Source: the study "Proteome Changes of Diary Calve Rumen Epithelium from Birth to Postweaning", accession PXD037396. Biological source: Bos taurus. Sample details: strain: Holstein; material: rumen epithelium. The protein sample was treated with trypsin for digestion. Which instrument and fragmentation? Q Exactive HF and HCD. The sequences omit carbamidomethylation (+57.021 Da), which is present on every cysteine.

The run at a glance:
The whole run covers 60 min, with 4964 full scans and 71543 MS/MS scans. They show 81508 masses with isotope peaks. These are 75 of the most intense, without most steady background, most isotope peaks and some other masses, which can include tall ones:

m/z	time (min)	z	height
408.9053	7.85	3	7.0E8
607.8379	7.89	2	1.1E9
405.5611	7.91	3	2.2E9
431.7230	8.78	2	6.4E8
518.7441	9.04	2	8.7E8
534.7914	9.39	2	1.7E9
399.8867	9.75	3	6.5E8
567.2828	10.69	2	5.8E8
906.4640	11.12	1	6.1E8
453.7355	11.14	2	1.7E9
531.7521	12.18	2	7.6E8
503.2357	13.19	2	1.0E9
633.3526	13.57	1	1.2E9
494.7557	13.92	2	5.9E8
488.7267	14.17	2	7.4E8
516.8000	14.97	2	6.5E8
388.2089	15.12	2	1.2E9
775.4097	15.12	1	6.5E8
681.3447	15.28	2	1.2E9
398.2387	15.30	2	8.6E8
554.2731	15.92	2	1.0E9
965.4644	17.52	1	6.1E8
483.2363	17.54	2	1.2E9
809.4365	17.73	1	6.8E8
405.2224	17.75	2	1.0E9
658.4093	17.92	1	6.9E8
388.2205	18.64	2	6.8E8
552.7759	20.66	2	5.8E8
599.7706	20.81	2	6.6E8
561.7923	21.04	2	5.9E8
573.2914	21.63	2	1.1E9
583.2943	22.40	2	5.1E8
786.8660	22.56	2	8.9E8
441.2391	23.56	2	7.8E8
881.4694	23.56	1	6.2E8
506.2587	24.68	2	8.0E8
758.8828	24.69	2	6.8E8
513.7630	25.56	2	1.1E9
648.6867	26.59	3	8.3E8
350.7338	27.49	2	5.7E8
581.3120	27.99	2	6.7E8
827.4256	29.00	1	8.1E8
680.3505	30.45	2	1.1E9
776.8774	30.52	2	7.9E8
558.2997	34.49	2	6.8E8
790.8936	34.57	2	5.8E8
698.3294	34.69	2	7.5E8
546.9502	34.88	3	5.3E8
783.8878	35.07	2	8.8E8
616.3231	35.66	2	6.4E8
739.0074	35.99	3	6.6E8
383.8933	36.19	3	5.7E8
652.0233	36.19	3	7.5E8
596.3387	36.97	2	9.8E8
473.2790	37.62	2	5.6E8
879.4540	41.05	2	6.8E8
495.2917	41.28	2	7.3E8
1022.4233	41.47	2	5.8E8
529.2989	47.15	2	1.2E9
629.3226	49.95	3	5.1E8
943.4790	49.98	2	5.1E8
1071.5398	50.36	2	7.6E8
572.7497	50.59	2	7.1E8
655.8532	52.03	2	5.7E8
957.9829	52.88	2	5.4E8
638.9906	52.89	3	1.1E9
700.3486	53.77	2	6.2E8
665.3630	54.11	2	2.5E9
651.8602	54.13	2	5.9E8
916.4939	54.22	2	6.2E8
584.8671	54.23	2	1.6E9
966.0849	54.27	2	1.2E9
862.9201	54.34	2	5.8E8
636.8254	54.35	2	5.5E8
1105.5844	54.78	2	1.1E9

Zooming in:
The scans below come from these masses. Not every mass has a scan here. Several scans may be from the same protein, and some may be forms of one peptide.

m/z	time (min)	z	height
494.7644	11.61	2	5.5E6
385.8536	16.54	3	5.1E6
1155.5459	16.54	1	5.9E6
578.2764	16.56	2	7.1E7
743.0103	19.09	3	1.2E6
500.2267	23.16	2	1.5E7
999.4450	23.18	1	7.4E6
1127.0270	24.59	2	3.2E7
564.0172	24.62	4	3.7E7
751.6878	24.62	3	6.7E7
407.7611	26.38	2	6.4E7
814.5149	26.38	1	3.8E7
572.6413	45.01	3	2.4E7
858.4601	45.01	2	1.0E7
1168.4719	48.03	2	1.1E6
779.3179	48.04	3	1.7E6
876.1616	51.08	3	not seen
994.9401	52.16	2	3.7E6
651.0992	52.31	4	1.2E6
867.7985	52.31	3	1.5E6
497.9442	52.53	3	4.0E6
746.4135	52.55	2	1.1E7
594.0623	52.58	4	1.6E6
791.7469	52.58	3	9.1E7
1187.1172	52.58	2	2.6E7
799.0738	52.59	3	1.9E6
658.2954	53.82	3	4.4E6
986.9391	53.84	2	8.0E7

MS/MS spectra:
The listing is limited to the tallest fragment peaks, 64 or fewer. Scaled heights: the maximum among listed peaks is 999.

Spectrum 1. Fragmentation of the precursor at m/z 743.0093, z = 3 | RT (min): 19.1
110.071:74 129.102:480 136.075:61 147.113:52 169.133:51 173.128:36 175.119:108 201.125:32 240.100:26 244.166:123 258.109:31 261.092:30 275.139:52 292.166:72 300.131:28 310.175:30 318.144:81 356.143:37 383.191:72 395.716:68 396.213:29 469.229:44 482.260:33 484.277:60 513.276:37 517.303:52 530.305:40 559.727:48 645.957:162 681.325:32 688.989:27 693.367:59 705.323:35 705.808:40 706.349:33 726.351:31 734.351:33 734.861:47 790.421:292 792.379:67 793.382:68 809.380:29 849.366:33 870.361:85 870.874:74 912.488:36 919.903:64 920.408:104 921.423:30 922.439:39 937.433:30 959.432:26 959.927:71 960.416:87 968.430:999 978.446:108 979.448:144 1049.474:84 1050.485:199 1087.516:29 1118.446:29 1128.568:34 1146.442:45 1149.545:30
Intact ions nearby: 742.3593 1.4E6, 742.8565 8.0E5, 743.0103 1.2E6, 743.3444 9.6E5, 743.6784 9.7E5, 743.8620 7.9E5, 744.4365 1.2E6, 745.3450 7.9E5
Annotated peaks: y1 +R 175.12, y4 +LNQ 530.31, y5 +Y 693.37, y6 +P 790.42, y6(2+) 395.72, y8 +CH 1087.52, y13(2+) 870.36, y14(2+) +V 919.90, y15(2+) +P 968.43, y15(3+) 645.96, b2 +YK 292.17, b13(2+) 849.37, y4-NH3 513.28, y15-H2O(2+) 959.43, y15-NH3(2+) 959.93, b2-NH3 275.14, immonium H 110.07, immonium Y 136.08, y14(2+) isotope 920.41
Proposed peptide: YKPVCNQVECHPYLNQR, carrying a sodium ion in place of a proton (+21.982 Da) at an undetermined site
Match confidence: fairly high, 90%
Other possibilities: nothing close
Protein: Aldo-keto reductase family 1 member C4 (LOC782061, G3X7D7)

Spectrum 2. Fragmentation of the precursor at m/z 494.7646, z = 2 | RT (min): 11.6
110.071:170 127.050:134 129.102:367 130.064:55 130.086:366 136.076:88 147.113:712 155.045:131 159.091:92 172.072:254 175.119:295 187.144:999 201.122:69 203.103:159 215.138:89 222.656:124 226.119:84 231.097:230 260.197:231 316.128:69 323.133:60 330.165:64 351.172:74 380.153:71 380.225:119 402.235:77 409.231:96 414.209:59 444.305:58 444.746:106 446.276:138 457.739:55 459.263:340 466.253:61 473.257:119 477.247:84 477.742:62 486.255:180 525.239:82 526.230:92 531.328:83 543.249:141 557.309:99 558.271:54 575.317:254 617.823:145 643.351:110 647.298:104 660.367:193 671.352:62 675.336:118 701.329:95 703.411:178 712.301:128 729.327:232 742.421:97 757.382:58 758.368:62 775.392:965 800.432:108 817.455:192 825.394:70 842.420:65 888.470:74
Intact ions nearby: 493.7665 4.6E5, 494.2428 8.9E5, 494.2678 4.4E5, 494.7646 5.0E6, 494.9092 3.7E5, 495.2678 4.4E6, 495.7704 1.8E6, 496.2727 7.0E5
Annotated peaks: y1 +K 147.11, y2 +I 260.20, y3 +W 446.28, y4 +E 575.32, y5 +K 703.41, y6 +N 817.46, y6(2+) 409.23, y7(2+) +N 466.25, b2 +GN 172.07, b4 +NK 414.21, b5 +E 543.25, b6 +W 729.33, b7 +I 842.42, y1-H2O 129.10, y1-NH3 130.09, y4-H2O 557.31, y6-NH3 800.43, y7-NH3(2+) 457.74, b2-NH3 155.05, b5-H2O 525.24, b5-NH3 526.23, b6-NH3 712.30, b7-NH3 825.39, precursor-NH3(2+) 486.26, immonium W 159.09
Proposed peptide: GNNKEWIK
Match confidence: high, 99%
Other possibilities: nothing close
Protein: Aldo-keto reductase family 1 member C4 (LOC782061, G3X7D7)

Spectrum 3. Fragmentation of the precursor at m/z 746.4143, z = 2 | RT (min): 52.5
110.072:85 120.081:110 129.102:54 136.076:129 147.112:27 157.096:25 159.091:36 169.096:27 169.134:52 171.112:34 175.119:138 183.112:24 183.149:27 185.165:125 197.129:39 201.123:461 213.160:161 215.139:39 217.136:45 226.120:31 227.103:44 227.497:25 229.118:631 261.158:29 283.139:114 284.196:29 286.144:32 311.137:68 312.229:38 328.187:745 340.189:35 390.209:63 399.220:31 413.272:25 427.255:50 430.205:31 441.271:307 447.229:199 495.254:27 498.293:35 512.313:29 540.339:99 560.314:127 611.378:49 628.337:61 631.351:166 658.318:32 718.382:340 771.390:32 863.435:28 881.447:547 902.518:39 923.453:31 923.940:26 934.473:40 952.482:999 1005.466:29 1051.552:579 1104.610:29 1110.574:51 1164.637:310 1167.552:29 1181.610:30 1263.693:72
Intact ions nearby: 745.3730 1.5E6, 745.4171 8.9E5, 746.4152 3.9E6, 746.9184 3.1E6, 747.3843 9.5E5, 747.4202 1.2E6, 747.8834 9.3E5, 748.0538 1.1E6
Annotated peaks: y1 +R 175.12, y3 +SQ 390.21, y4 +G 447.23, y5 +L 560.31, y6 +A 631.35, y7 +S 718.38, y8 +Y 881.45, y9 +A 952.48, y10 +V 1051.55, y11 +L 1164.64, y12 +V 1263.69, b2 +DI 229.12, b3 +V 328.19, b4 +L 441.27, b5 +V 540.34, b6 +A 611.38, y4-NH3 430.21, y8-H2O 863.44, y9-H2O 934.47, a2 201.12, int. VA 171.11, int. IV-CO 185.17, int. IV 213.16, int. LVA 284.20, int. VLV 312.23, immonium Y 136.08
Proposed peptide: DIVLVAYSALGSQR
Match confidence: high, 99%
Other possibilities: nothing close
Protein: Aldo-keto reductase family 1 member C4 (LOC782061, G3X7D7)

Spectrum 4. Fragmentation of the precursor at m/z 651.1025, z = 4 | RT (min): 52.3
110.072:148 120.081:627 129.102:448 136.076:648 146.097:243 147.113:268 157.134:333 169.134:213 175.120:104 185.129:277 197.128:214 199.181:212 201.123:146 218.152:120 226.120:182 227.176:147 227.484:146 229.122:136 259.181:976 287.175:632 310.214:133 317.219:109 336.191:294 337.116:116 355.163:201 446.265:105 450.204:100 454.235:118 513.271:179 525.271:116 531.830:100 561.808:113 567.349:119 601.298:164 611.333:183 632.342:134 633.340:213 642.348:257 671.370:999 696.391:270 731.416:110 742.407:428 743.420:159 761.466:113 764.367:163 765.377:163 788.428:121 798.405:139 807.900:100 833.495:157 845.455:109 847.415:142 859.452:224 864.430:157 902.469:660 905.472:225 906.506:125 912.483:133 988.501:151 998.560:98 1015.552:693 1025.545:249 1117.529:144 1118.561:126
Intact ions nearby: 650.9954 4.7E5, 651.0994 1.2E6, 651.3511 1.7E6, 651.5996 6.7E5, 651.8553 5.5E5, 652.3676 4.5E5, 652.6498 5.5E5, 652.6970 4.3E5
Annotated peaks: y1 +K 147.11, y2 +A 218.15, y3 +V 317.22, y4 +E 446.27, y6 +PQ 671.37, y6(2+) 336.19, y7 +A 742.41, y8 +Y 905.47, y16(2+) 845.46, b7 765.38, b9 +FI 1025.55, b9(2+) 513.27, b10(2+) +P 561.81, b11(2+) +V 611.33, b13(2+) +LG 696.39, y1-H2O 129.10, y2-NH3 201.12, y9-H2O 988.50, int. IPV 310.21, int. PQE 355.16, int. PQEVA 525.27, immonium H 110.07, immonium F 120.08, immonium Y 136.08
Proposed peptide: VKLN[Deamidated]DGHFIPVLGFGTYAPQEVAK
Match confidence: fairly high, 85%
Other possibilities: nothing close
Protein: Aldo-keto reductase family 1 member C4 (LOC782061, G3X7D7)

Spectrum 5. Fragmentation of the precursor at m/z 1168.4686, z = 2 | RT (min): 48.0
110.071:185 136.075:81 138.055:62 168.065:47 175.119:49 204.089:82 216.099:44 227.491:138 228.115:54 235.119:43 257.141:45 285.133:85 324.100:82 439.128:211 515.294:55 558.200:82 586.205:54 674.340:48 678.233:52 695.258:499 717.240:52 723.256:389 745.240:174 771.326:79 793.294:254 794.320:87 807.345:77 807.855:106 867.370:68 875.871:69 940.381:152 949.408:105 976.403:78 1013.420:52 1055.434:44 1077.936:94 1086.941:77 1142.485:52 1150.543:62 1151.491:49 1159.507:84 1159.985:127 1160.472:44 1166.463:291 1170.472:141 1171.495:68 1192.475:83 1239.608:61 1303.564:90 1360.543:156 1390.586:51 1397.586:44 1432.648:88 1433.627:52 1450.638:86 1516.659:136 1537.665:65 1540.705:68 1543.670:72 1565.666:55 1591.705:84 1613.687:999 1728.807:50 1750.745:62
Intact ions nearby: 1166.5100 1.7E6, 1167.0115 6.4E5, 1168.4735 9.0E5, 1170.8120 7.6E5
Annotated peaks: y6 793.29, y7 +F 940.38, y9 +PE 1166.46, y11 +GH 1360.54, y13 +GV 1516.66, y14 +P 1613.69, y14(2+) 807.35, y15 +H 1750.75, y15(2+) 875.87, y16(2+) +F 949.41, y18(2+) +CD 1086.94, b2 +YC 324.10, b3 +D 439.13, b4 +F 586.21, b5 +H 723.26, b8 +PGV 976.40, b10 +GH 1170.47, b13 +PEF 1543.67, b17(2+) 1013.42, b18(2+) +E 1077.94, y5-H2O 678.23, a4 558.20, a5 695.26, a10 1142.49, int. HP 235.12, int. FH-CO 257.14, int. FH 285.13, immonium H 110.07, immonium Y 136.08
Proposed peptide: YCDFHPGVGHPEFPFSEEY, carrying a sodium ion in place of a proton (+21.982 Da) at an undetermined site
Match confidence: fairly high, 90%
Other possibilities: nothing close
Protein: Aldo-keto reductase family 1 member C4 (LOC782061, G3X7D7)

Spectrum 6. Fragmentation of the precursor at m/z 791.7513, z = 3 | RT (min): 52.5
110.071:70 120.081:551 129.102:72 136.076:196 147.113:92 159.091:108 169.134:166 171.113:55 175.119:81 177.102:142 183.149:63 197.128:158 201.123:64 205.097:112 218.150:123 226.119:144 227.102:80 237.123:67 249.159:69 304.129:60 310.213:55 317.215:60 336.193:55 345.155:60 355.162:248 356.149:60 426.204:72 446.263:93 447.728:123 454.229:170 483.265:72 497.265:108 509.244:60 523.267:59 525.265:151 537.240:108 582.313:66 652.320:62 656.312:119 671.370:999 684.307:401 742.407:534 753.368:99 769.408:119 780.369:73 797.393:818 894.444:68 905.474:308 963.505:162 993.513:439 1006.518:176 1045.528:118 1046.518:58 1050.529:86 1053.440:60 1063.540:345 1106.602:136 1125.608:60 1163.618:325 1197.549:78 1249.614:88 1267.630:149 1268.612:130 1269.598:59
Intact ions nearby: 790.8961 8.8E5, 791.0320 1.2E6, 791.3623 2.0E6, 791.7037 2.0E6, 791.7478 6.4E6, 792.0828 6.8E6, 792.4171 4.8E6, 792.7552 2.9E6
Relative to scan 4, this peptide measures about 228.15 Da lighter. Shared peaks include that scan's y1, y2, y3, y4, y6, y6(2+), y7 and y8. Shifted by that mass, divided by the ion's charge: that scan's b7 to 537.24 (b5 here), b9 to 797.39 (b7 here), b10(2+) to 447.73 (b8(2+) here), b11(2+) to 497.27 (b9(2+) here), b13(2+) to 582.31 (b11(2+) here).
Annotated peaks: y1 +K 147.11, y2 +A 218.15, y3 +V 317.22, y4 +E 446.26, y6 +PQ 671.37, y6(2+) 336.19, y7 +A 742.41, y8 +Y 905.47, y9 +T 1006.52, y10 +G 1063.54, y12 +GF 1267.63, b5 537.24, b6 +F 684.31, b7 +I 797.39, b8 +P 894.44, b8(2+) 447.73, b9 +V 993.51, b9(2+) 497.27, b10 +L 1106.60, b11 +G 1163.62, b11(2+) 582.31, y1-H2O 129.10, y2-NH3 201.12, y10-H2O 1045.53, y10-NH3 1046.52, y10-H2O(2+) 523.27, y12-H2O 1249.61, b7-NH3 780.37, a5 509.24, a6 656.31, int. PV-CO 169.13, int. LG 171.11, int. GF-CO 177.10, int. PV 197.13, int. GF 205.10, int. PQ 226.12, int. IPV 310.21, int. PQE 355.16, int. PQEV 454.23, int. PQEVA 525.27, immonium H 110.07, immonium F 120.08, immonium Y 136.08
Proposed peptide: LNDGHFIPVLGFGTYAPQEVAK
Match confidence: high, 99%
Other possibilities: nothing close
Protein: Aldo-keto reductase family 1 member C4 (LOC782061, G3X7D7)
Probably mixed in: EGGHSNWLGDPEEPLTGFSWR, 3+, precursor 791.03. Ions: y1 175.12, y5 652.32, y6 753.37, y8 963.51, b10 1053.44

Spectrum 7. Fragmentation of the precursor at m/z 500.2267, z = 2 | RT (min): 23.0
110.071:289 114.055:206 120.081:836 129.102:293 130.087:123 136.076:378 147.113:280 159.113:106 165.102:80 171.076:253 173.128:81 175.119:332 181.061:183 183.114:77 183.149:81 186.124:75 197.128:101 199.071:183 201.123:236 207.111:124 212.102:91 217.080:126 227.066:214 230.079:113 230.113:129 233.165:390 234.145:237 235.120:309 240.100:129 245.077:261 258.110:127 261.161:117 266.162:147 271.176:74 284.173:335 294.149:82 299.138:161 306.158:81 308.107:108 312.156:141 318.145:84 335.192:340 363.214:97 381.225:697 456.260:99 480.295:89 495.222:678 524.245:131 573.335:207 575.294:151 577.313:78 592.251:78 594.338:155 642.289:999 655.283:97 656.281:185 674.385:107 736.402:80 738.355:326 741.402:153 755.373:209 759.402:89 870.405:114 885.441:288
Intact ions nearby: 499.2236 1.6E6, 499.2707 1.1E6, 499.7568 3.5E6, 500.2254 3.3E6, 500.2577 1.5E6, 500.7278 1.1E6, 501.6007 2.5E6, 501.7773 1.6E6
Annotated peaks: y1 +K 147.11, y2 +S 234.15, y3 +T 335.19, y4 +C 495.22, y5 +F 642.29, y6 +I 755.37, y7 +D 870.41, b2 +ED 245.08, y1-H2O 129.10, y1-NH3 130.09, y6-NH3 738.36, b2-H2O 227.07, a2 217.08, immonium F 120.08
Proposed peptide: EDIFCTSK
Match confidence: high, 99%
Other possibilities: nothing close
Protein: Aldo-keto reductase family 1 member C4 (LOC782061, G3X7D7)

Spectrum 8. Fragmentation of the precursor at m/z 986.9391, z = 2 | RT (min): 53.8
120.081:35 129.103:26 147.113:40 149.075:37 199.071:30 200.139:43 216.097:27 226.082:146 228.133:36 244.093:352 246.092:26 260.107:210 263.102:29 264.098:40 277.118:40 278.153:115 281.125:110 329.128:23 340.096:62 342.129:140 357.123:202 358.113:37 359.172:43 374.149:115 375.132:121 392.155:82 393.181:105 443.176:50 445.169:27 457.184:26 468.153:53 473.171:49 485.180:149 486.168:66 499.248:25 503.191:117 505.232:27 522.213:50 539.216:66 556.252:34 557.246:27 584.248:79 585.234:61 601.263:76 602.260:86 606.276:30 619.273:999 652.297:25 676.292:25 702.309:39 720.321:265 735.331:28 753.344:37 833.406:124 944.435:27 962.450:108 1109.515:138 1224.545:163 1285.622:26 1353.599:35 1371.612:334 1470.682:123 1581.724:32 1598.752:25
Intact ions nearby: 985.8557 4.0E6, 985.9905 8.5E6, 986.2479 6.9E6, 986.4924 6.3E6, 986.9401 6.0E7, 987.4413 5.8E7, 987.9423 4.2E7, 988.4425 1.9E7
Annotated peaks: y1 +K 147.11, y2 +M 278.15, y3 +D 393.18, y5 +PE 619.27, y6 +T 720.32, y7 +L 833.41, y8 +E 962.45, y9 +F 1109.52, y10 +D 1224.55, y11 +F 1371.61, y12 +V 1470.68, y13 +Q 1598.75, b2 +EN 244.09, b3 +M 375.13, b4 +Q 503.19, b5 +V 602.26, y1-H2O 129.10, y5-H2O 601.26, y6-H2O 702.31, y8-H2O 944.44, y11-H2O 1353.60, y13-NH3 1581.72, b2-H2O 226.08, b3-H2O 357.12, b4-H2O 485.18, b4-NH3 486.17, b5-H2O 584.25, b5-NH3 585.23, a2 216.10, int. QV-CO 200.14, int. QV 228.13, int. NM 246.09, int. MQ 260.11, int. FD 263.10, int. FE 277.12, int. PED 342.13, int. MQV 359.17, int. NMQ 374.15, int. TPED 443.18, int. PEDM 473.17, int. DFEL 505.23, int. FDFE 539.22, immonium F 120.08
Proposed peptide: ENMQVFDFELTPEDMK
Match confidence: high, 99%
Other possibilities: nothing close
Protein: Aldo-keto reductase family 1 member C4 (LOC782061, G3X7D7)

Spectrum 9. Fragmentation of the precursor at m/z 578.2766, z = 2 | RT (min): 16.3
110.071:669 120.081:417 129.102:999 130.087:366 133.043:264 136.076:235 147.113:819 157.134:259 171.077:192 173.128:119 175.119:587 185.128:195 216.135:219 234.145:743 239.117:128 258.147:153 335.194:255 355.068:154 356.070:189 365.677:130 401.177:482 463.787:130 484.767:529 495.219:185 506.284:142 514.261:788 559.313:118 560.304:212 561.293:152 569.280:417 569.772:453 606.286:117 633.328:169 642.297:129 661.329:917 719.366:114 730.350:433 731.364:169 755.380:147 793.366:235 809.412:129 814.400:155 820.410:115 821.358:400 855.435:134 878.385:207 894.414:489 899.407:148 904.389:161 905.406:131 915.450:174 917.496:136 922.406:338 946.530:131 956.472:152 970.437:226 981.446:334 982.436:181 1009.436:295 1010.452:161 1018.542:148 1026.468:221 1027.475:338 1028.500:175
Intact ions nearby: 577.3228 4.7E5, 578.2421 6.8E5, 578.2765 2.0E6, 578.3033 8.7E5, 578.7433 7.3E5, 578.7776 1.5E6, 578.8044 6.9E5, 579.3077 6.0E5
Against scan 7, the neutral mass is about 156.10 Da heavier. Recurring here: that scan's y1, y2, y3, y4, y5 and y6. Shifted by that mass: scan 7's b2 to 401.18 (b3 here).
Annotated peaks: y1 +K 147.11, y2 +S 234.15, y3 +T 335.19, y4 +C 495.22, y5 +F 642.30, y6 +I 755.38, b3 +RED 401.18, b4 +I 514.26, b5 +F 661.33, b6 +C 821.36, b7 +T 922.41, b8 +S 1009.44, y1-H2O 129.10, y1-NH3 130.09, y2-H2O 216.14, y8-H2O 981.45, b7-H2O 904.39, a6 793.37, a7 894.41, precursor-H2O(2+) 569.28, precursor-NH3(2+) 569.77, immonium F 120.08, immonium C(cam) 133.04
Proposed peptide: REDIFCTSK
Match confidence: high, 99%
Other possibilities: nothing close
Protein: Aldo-keto reductase family 1 member C4 (LOC782061, G3X7D7)

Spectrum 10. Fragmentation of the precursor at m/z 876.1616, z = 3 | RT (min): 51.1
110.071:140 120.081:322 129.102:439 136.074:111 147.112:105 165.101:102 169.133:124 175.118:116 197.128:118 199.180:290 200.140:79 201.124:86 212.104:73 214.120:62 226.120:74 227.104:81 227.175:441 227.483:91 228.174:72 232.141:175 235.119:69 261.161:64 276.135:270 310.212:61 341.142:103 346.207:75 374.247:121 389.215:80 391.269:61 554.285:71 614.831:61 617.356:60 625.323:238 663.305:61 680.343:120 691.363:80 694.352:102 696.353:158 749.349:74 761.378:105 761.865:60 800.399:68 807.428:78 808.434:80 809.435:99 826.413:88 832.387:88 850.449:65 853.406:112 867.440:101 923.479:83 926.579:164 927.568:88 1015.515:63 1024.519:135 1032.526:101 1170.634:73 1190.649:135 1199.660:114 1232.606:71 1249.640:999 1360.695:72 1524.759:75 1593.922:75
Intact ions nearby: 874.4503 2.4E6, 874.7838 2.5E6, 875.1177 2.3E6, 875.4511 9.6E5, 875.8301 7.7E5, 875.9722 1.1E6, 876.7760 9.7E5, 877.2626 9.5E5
Annotated peaks: y1 +K 147.11, y3 +AQ 346.21, y6 +SAI 617.36, y9 +PVL 926.58, y11 +ED 1170.63, b2 +VK 228.17, b9 1032.53, b11(2+) +PV 614.83, y1-H2O 129.10, y22-NH3(2+) 1190.65, b9-NH3 1015.52, immonium H 110.07
Proposed peptide: VKGWVNPNHPVLLEDPVLSAIAQK selected as M+2
Match confidence: medium, 80%
Other possibilities: nothing close
Protein: Aldo-keto reductase family 1 member C4 (LOC782061, G3X7D7), if the peptide is right

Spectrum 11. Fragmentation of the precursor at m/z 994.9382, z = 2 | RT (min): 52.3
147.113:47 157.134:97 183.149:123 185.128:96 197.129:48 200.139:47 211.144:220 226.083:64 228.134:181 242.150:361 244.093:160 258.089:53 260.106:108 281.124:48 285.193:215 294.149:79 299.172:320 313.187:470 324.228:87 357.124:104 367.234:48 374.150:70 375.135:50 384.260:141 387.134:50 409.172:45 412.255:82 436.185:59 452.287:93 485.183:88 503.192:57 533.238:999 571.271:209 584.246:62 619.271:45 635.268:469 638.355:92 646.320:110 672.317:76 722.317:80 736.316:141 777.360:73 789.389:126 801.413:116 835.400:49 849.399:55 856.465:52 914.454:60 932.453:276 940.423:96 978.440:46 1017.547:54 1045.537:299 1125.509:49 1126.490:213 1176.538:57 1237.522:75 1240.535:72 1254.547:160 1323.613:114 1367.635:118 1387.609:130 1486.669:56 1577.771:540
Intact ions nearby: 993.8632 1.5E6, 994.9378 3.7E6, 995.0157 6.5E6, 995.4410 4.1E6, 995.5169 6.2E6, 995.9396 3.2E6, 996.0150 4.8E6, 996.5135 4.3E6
Relative to scan 8, the neutral mass is about 16.00 Da heavier. Recurring here: that scan's b2, b3, b4 and y1. Shifted by that mass: scan 8's y2 to 294.15, y3 to 409.17, y5 to 635.27, y6 to 736.32, y7 to 849.40.
Annotated peaks: y1 +K 147.11, y2 +M[Oxidation] 294.15, y3 +D 409.17, y5 +PE 635.27, y6 +T 736.32, y7 +L 849.40, y8 +E 978.44, y9 +F 1125.51, y10 +D 1240.54, y11 +F 1387.61, y12 +V 1486.67, b2 +EN 244.09, b3 +M 375.14, b4 +Q 503.19, y5-CH4SO 571.27, y6-CH4SO 672.32, y10-CH4SO 1176.54, y11-CH4SO 1323.61, b2-H2O 226.08, b3-H2O 357.12, b4-H2O 485.18, b5-H2O 584.25
Proposed peptide: ENMQVFDFELTPEDM[Oxidation]K
Match confidence: high, 99%
Other possibilities: nothing close
Protein: Aldo-keto reductase family 1 member C4 (LOC782061, G3X7D7)
Probably mixed in: AIGAVPLIQGEYMIPCEK, 2+, precursor 995.02. Ions: b2 185.13, b3 242.15, b4 313.19, b5 412.26, y3 436.19, y4 533.24, y5 646.32, y6 777.36, y7 940.42, y9 1126.49, y10 1254.55, y11 1367.64, y13 1577.77

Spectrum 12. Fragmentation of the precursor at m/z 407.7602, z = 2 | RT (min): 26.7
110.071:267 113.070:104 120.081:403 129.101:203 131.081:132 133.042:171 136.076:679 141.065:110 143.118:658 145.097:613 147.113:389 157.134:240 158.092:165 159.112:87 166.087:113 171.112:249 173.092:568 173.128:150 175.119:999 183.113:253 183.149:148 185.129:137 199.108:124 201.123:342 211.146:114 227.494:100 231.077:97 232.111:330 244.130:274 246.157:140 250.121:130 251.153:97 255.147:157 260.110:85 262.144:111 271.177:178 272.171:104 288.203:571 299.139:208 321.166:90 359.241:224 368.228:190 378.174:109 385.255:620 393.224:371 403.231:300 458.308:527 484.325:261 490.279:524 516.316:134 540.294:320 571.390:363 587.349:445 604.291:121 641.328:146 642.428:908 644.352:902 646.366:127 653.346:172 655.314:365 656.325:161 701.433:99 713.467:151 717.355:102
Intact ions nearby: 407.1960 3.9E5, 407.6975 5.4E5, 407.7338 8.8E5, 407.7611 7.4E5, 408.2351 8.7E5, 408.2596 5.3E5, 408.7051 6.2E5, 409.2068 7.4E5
Annotated peaks: y1 +R 175.12, y2 +L 288.20, y3 +A 359.24, y4 +V 458.31, y5 +L 571.39, y6 +A 642.43, y7 +A 713.47, b2 +TA 173.09, b3 +A 244.13, y1-NH3 158.09, y2-NH3 271.18, a2 145.10
Proposed peptide: TAALVALR
Match confidence: high, 99%
Other possibilities: nothing close
Protein: Aldo-keto reductase family 1 member C4 (LOC782061, G3X7D7)

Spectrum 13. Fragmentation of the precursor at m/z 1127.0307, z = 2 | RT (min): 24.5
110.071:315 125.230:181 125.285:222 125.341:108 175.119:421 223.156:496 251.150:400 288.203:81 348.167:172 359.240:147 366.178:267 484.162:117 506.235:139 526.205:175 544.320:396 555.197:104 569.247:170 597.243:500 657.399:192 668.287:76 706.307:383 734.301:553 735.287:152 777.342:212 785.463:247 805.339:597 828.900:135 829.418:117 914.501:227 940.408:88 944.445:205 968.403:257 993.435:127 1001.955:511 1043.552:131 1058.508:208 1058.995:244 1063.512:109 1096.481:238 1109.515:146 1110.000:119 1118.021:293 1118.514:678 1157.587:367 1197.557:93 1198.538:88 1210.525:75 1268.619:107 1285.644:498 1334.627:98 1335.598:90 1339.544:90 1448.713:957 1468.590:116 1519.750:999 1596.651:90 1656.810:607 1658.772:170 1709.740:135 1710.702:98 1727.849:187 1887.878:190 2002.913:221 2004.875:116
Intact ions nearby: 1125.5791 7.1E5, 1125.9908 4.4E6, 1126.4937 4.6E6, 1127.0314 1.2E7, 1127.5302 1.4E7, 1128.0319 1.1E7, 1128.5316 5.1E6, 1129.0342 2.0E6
Annotated peaks: y1 +R 175.12, y2 +I 288.20, y3 +A 359.24, y5 +GQ 544.32, y6 +I 657.40, y7 +Q 785.46, y8 +E 914.50, y9 +E 1043.55, y10 +N 1157.59, y11 +Q 1285.64, y12 +Y 1448.71, y13 +A 1519.75, y14 +H 1656.81, y14(2+) 828.90, y15 +A 1727.85, y16 +C 1887.88, y16(2+) 944.45, y17 +D 2002.91, y17(2+) 1001.96, y18(2+) +I 1058.51, b2 +HI 251.15, b3 +D 366.18, b4 +C 526.21, b5 +A 597.24, b6 +H 734.30, b7 +A 805.34, b8 +Y 968.40, b9 +Q 1096.48, b10 +N 1210.53, b11 +E 1339.54, b12 +E 1468.59, b13 +Q 1596.65, b14 +I 1709.74, y11-NH3 1268.62, y17-NH3(2+) 993.44, b3-H2O 348.17, a2 223.16, a5 569.25, a6 706.31, a7 777.34, a8 940.41, precursor-H2O(2+) 1118.02, precursor-NH3(2+) 1118.51, int. DCAH 484.16, immonium H 110.07
Proposed peptide: HIDCAHAYQNEEQIGQAIR
Match confidence: high, 99%
Other possibilities: nothing close
Protein: Aldo-keto reductase family 1 member C4 (LOC782061, G3X7D7)

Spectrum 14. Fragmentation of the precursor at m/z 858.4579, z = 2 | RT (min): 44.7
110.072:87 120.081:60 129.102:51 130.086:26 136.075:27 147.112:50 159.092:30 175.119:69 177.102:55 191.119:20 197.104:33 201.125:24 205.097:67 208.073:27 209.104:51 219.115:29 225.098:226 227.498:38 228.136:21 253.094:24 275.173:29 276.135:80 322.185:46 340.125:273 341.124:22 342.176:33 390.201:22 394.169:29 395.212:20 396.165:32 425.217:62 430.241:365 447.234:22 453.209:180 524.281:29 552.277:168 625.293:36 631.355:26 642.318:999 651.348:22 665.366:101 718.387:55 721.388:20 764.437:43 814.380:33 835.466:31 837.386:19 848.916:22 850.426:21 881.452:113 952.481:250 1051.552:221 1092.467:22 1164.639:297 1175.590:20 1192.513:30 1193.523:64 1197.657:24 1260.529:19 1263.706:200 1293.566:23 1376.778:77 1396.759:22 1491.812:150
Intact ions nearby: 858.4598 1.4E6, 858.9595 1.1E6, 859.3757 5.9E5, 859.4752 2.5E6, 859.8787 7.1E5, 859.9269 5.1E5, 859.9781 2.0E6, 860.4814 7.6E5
Relative to scan 3, the neutral mass is about 224.09 Da heavier. The peaks in common include scan 3's y4, y6, y7, y8, y9, y10, y11 and y12. Moved by the same mass: scan 3's b2 to 453.21 (b4 here), b3 to 552.28 (b5 here), b4 to 665.37 (b6 here), b5 to 764.44 (b7 here), b6 to 835.47 (b8 here).
Annotated peaks: y1 +R 175.12, y4 +GSQ 447.23, y6 +AL 631.36, y7 +S 718.39, y8 +Y 881.45, y9 +A 952.48, y10 +V 1051.55, y11 +L 1164.64, y12 +V 1263.71, y13 +I 1376.78, y14 +D 1491.81, b2 +SH 225.10, b3 +D 340.13, b4 +I 453.21, b5 +V 552.28, b6 +L 665.37, b7 +V 764.44, b8 +A 835.47, a2 197.10, a4 425.22, a5 524.28, int. HD 253.09, immonium H 110.07, immonium Y 136.08
Proposed peptide: SHDIVLVAYSALGSQR
Match confidence: high, 99%
Other possibilities: nothing close
Protein: Aldo-keto reductase family 1 member C4 (LOC782061, G3X7D7)

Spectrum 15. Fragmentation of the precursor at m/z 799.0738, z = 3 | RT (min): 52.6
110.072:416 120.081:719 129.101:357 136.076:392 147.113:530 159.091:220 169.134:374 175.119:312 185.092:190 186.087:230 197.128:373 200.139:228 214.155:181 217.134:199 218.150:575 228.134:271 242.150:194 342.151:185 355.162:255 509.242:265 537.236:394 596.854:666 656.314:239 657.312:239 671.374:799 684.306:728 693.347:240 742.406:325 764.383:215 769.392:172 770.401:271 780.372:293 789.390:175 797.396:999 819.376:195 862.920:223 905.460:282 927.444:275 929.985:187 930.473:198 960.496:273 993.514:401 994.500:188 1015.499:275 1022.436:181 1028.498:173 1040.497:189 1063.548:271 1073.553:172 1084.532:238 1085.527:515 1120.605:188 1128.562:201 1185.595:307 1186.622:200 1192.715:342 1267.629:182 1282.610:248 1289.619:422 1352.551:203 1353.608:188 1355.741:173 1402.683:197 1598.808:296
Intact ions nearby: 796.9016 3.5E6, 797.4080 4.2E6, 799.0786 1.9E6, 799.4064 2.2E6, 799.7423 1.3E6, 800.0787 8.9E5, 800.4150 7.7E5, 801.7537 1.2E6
Annotated peaks: nothing assigned
Proposed peptide: no peptide assigned

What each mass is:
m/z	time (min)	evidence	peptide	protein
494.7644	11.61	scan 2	GNNKEWIK	Aldo-keto reductase family 1 member C4 (G3X7D7)
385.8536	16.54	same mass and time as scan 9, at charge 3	REDIFCTSK	Aldo-keto reductase family 1 member C4 (G3X7D7)
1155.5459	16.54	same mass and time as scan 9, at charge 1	REDIFCTSK	Aldo-keto reductase family 1 member C4 (G3X7D7)
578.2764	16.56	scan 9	REDIFCTSK	Aldo-keto reductase family 1 member C4 (G3X7D7)
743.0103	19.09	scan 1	YKPVCNQVECHPYLNQR with a sodium ion in place of a proton (+21.982 Da) (unlocalised)	Aldo-keto reductase family 1 member C4 (G3X7D7)
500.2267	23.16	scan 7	EDIFCTSK	Aldo-keto reductase family 1 member C4 (G3X7D7)
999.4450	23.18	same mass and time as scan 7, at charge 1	EDIFCTSK	Aldo-keto reductase family 1 member C4 (G3X7D7)
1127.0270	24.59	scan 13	HIDCAHAYQNEEQIGQAIR	Aldo-keto reductase family 1 member C4 (G3X7D7)
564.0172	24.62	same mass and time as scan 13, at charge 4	HIDCAHAYQNEEQIGQAIR	Aldo-keto reductase family 1 member C4 (G3X7D7)
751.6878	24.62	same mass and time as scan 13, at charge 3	HIDCAHAYQNEEQIGQAIR	Aldo-keto reductase family 1 member C4 (G3X7D7)
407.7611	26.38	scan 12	TAALVALR	Aldo-keto reductase family 1 member C4 (G3X7D7)
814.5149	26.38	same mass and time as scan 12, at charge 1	TAALVALR	Aldo-keto reductase family 1 member C4 (G3X7D7)
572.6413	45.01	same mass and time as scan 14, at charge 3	SHDIVLVAYSALGSQR	Aldo-keto reductase family 1 member C4 (G3X7D7)
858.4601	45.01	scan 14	SHDIVLVAYSALGSQR	Aldo-keto reductase family 1 member C4 (G3X7D7)
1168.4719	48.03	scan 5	YCDFHPGVGHPEFPFSEEY + a sodium ion in place of a proton (+21.982 Da) (site open)	Aldo-keto reductase family 1 member C4 (G3X7D7)
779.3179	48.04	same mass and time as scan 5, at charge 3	YCDFHPGVGHPEFPFSEEY and a sodium ion in place of a proton (+21.982 Da), position not fixed by the fragments	Aldo-keto reductase family 1 member C4 (G3X7D7)
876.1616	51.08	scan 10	VKGWVNPNHPVLLEDPVLSAIAQK selected as M+2 (uncertain)	Aldo-keto reductase family 1 member C4 (G3X7D7), if the peptide is right
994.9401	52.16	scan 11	ENMQVFDFELTPEDM[Oxidation]K	Aldo-keto reductase family 1 member C4 (G3X7D7)
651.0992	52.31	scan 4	VKLN[Deamidated]DGHFIPVLGFGTYAPQEVAK	Aldo-keto reductase family 1 member C4 (G3X7D7)
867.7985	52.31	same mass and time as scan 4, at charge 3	VKLN[Deamidated]DGHFIPVLGFGTYAPQEVAK	Aldo-keto reductase family 1 member C4 (G3X7D7)
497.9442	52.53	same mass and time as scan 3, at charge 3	DIVLVAYSALGSQR	Aldo-keto reductase family 1 member C4 (G3X7D7)
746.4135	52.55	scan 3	DIVLVAYSALGSQR	Aldo-keto reductase family 1 member C4 (G3X7D7)
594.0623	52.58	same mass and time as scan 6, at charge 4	LNDGHFIPVLGFGTYAPQEVAK	Aldo-keto reductase family 1 member C4 (G3X7D7)
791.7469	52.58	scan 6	LNDGHFIPVLGFGTYAPQEVAK	Aldo-keto reductase family 1 member C4 (G3X7D7)
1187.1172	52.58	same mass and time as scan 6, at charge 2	LNDGHFIPVLGFGTYAPQEVAK	Aldo-keto reductase family 1 member C4 (G3X7D7)
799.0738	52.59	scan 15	unknown	-
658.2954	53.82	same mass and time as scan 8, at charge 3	ENMQVFDFELTPEDMK	Aldo-keto reductase family 1 member C4 (G3X7D7)
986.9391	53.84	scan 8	ENMQVFDFELTPEDMK	Aldo-keto reductase family 1 member C4 (G3X7D7)

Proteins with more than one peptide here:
- Scans 1, 2, 3, 4, 5, 6, 7, 8, 9, 11, 12, 13 and 14: 12 peptides of Aldo-keto reductase family 1 member C4 (LOC782061, G3X7D7). These scans cover residues 28-51, 68-86, 96-104, 204-220, 228-243, 271-278, 291-314 and 325-343 of its 343 residues. Scan 10 may belong here too.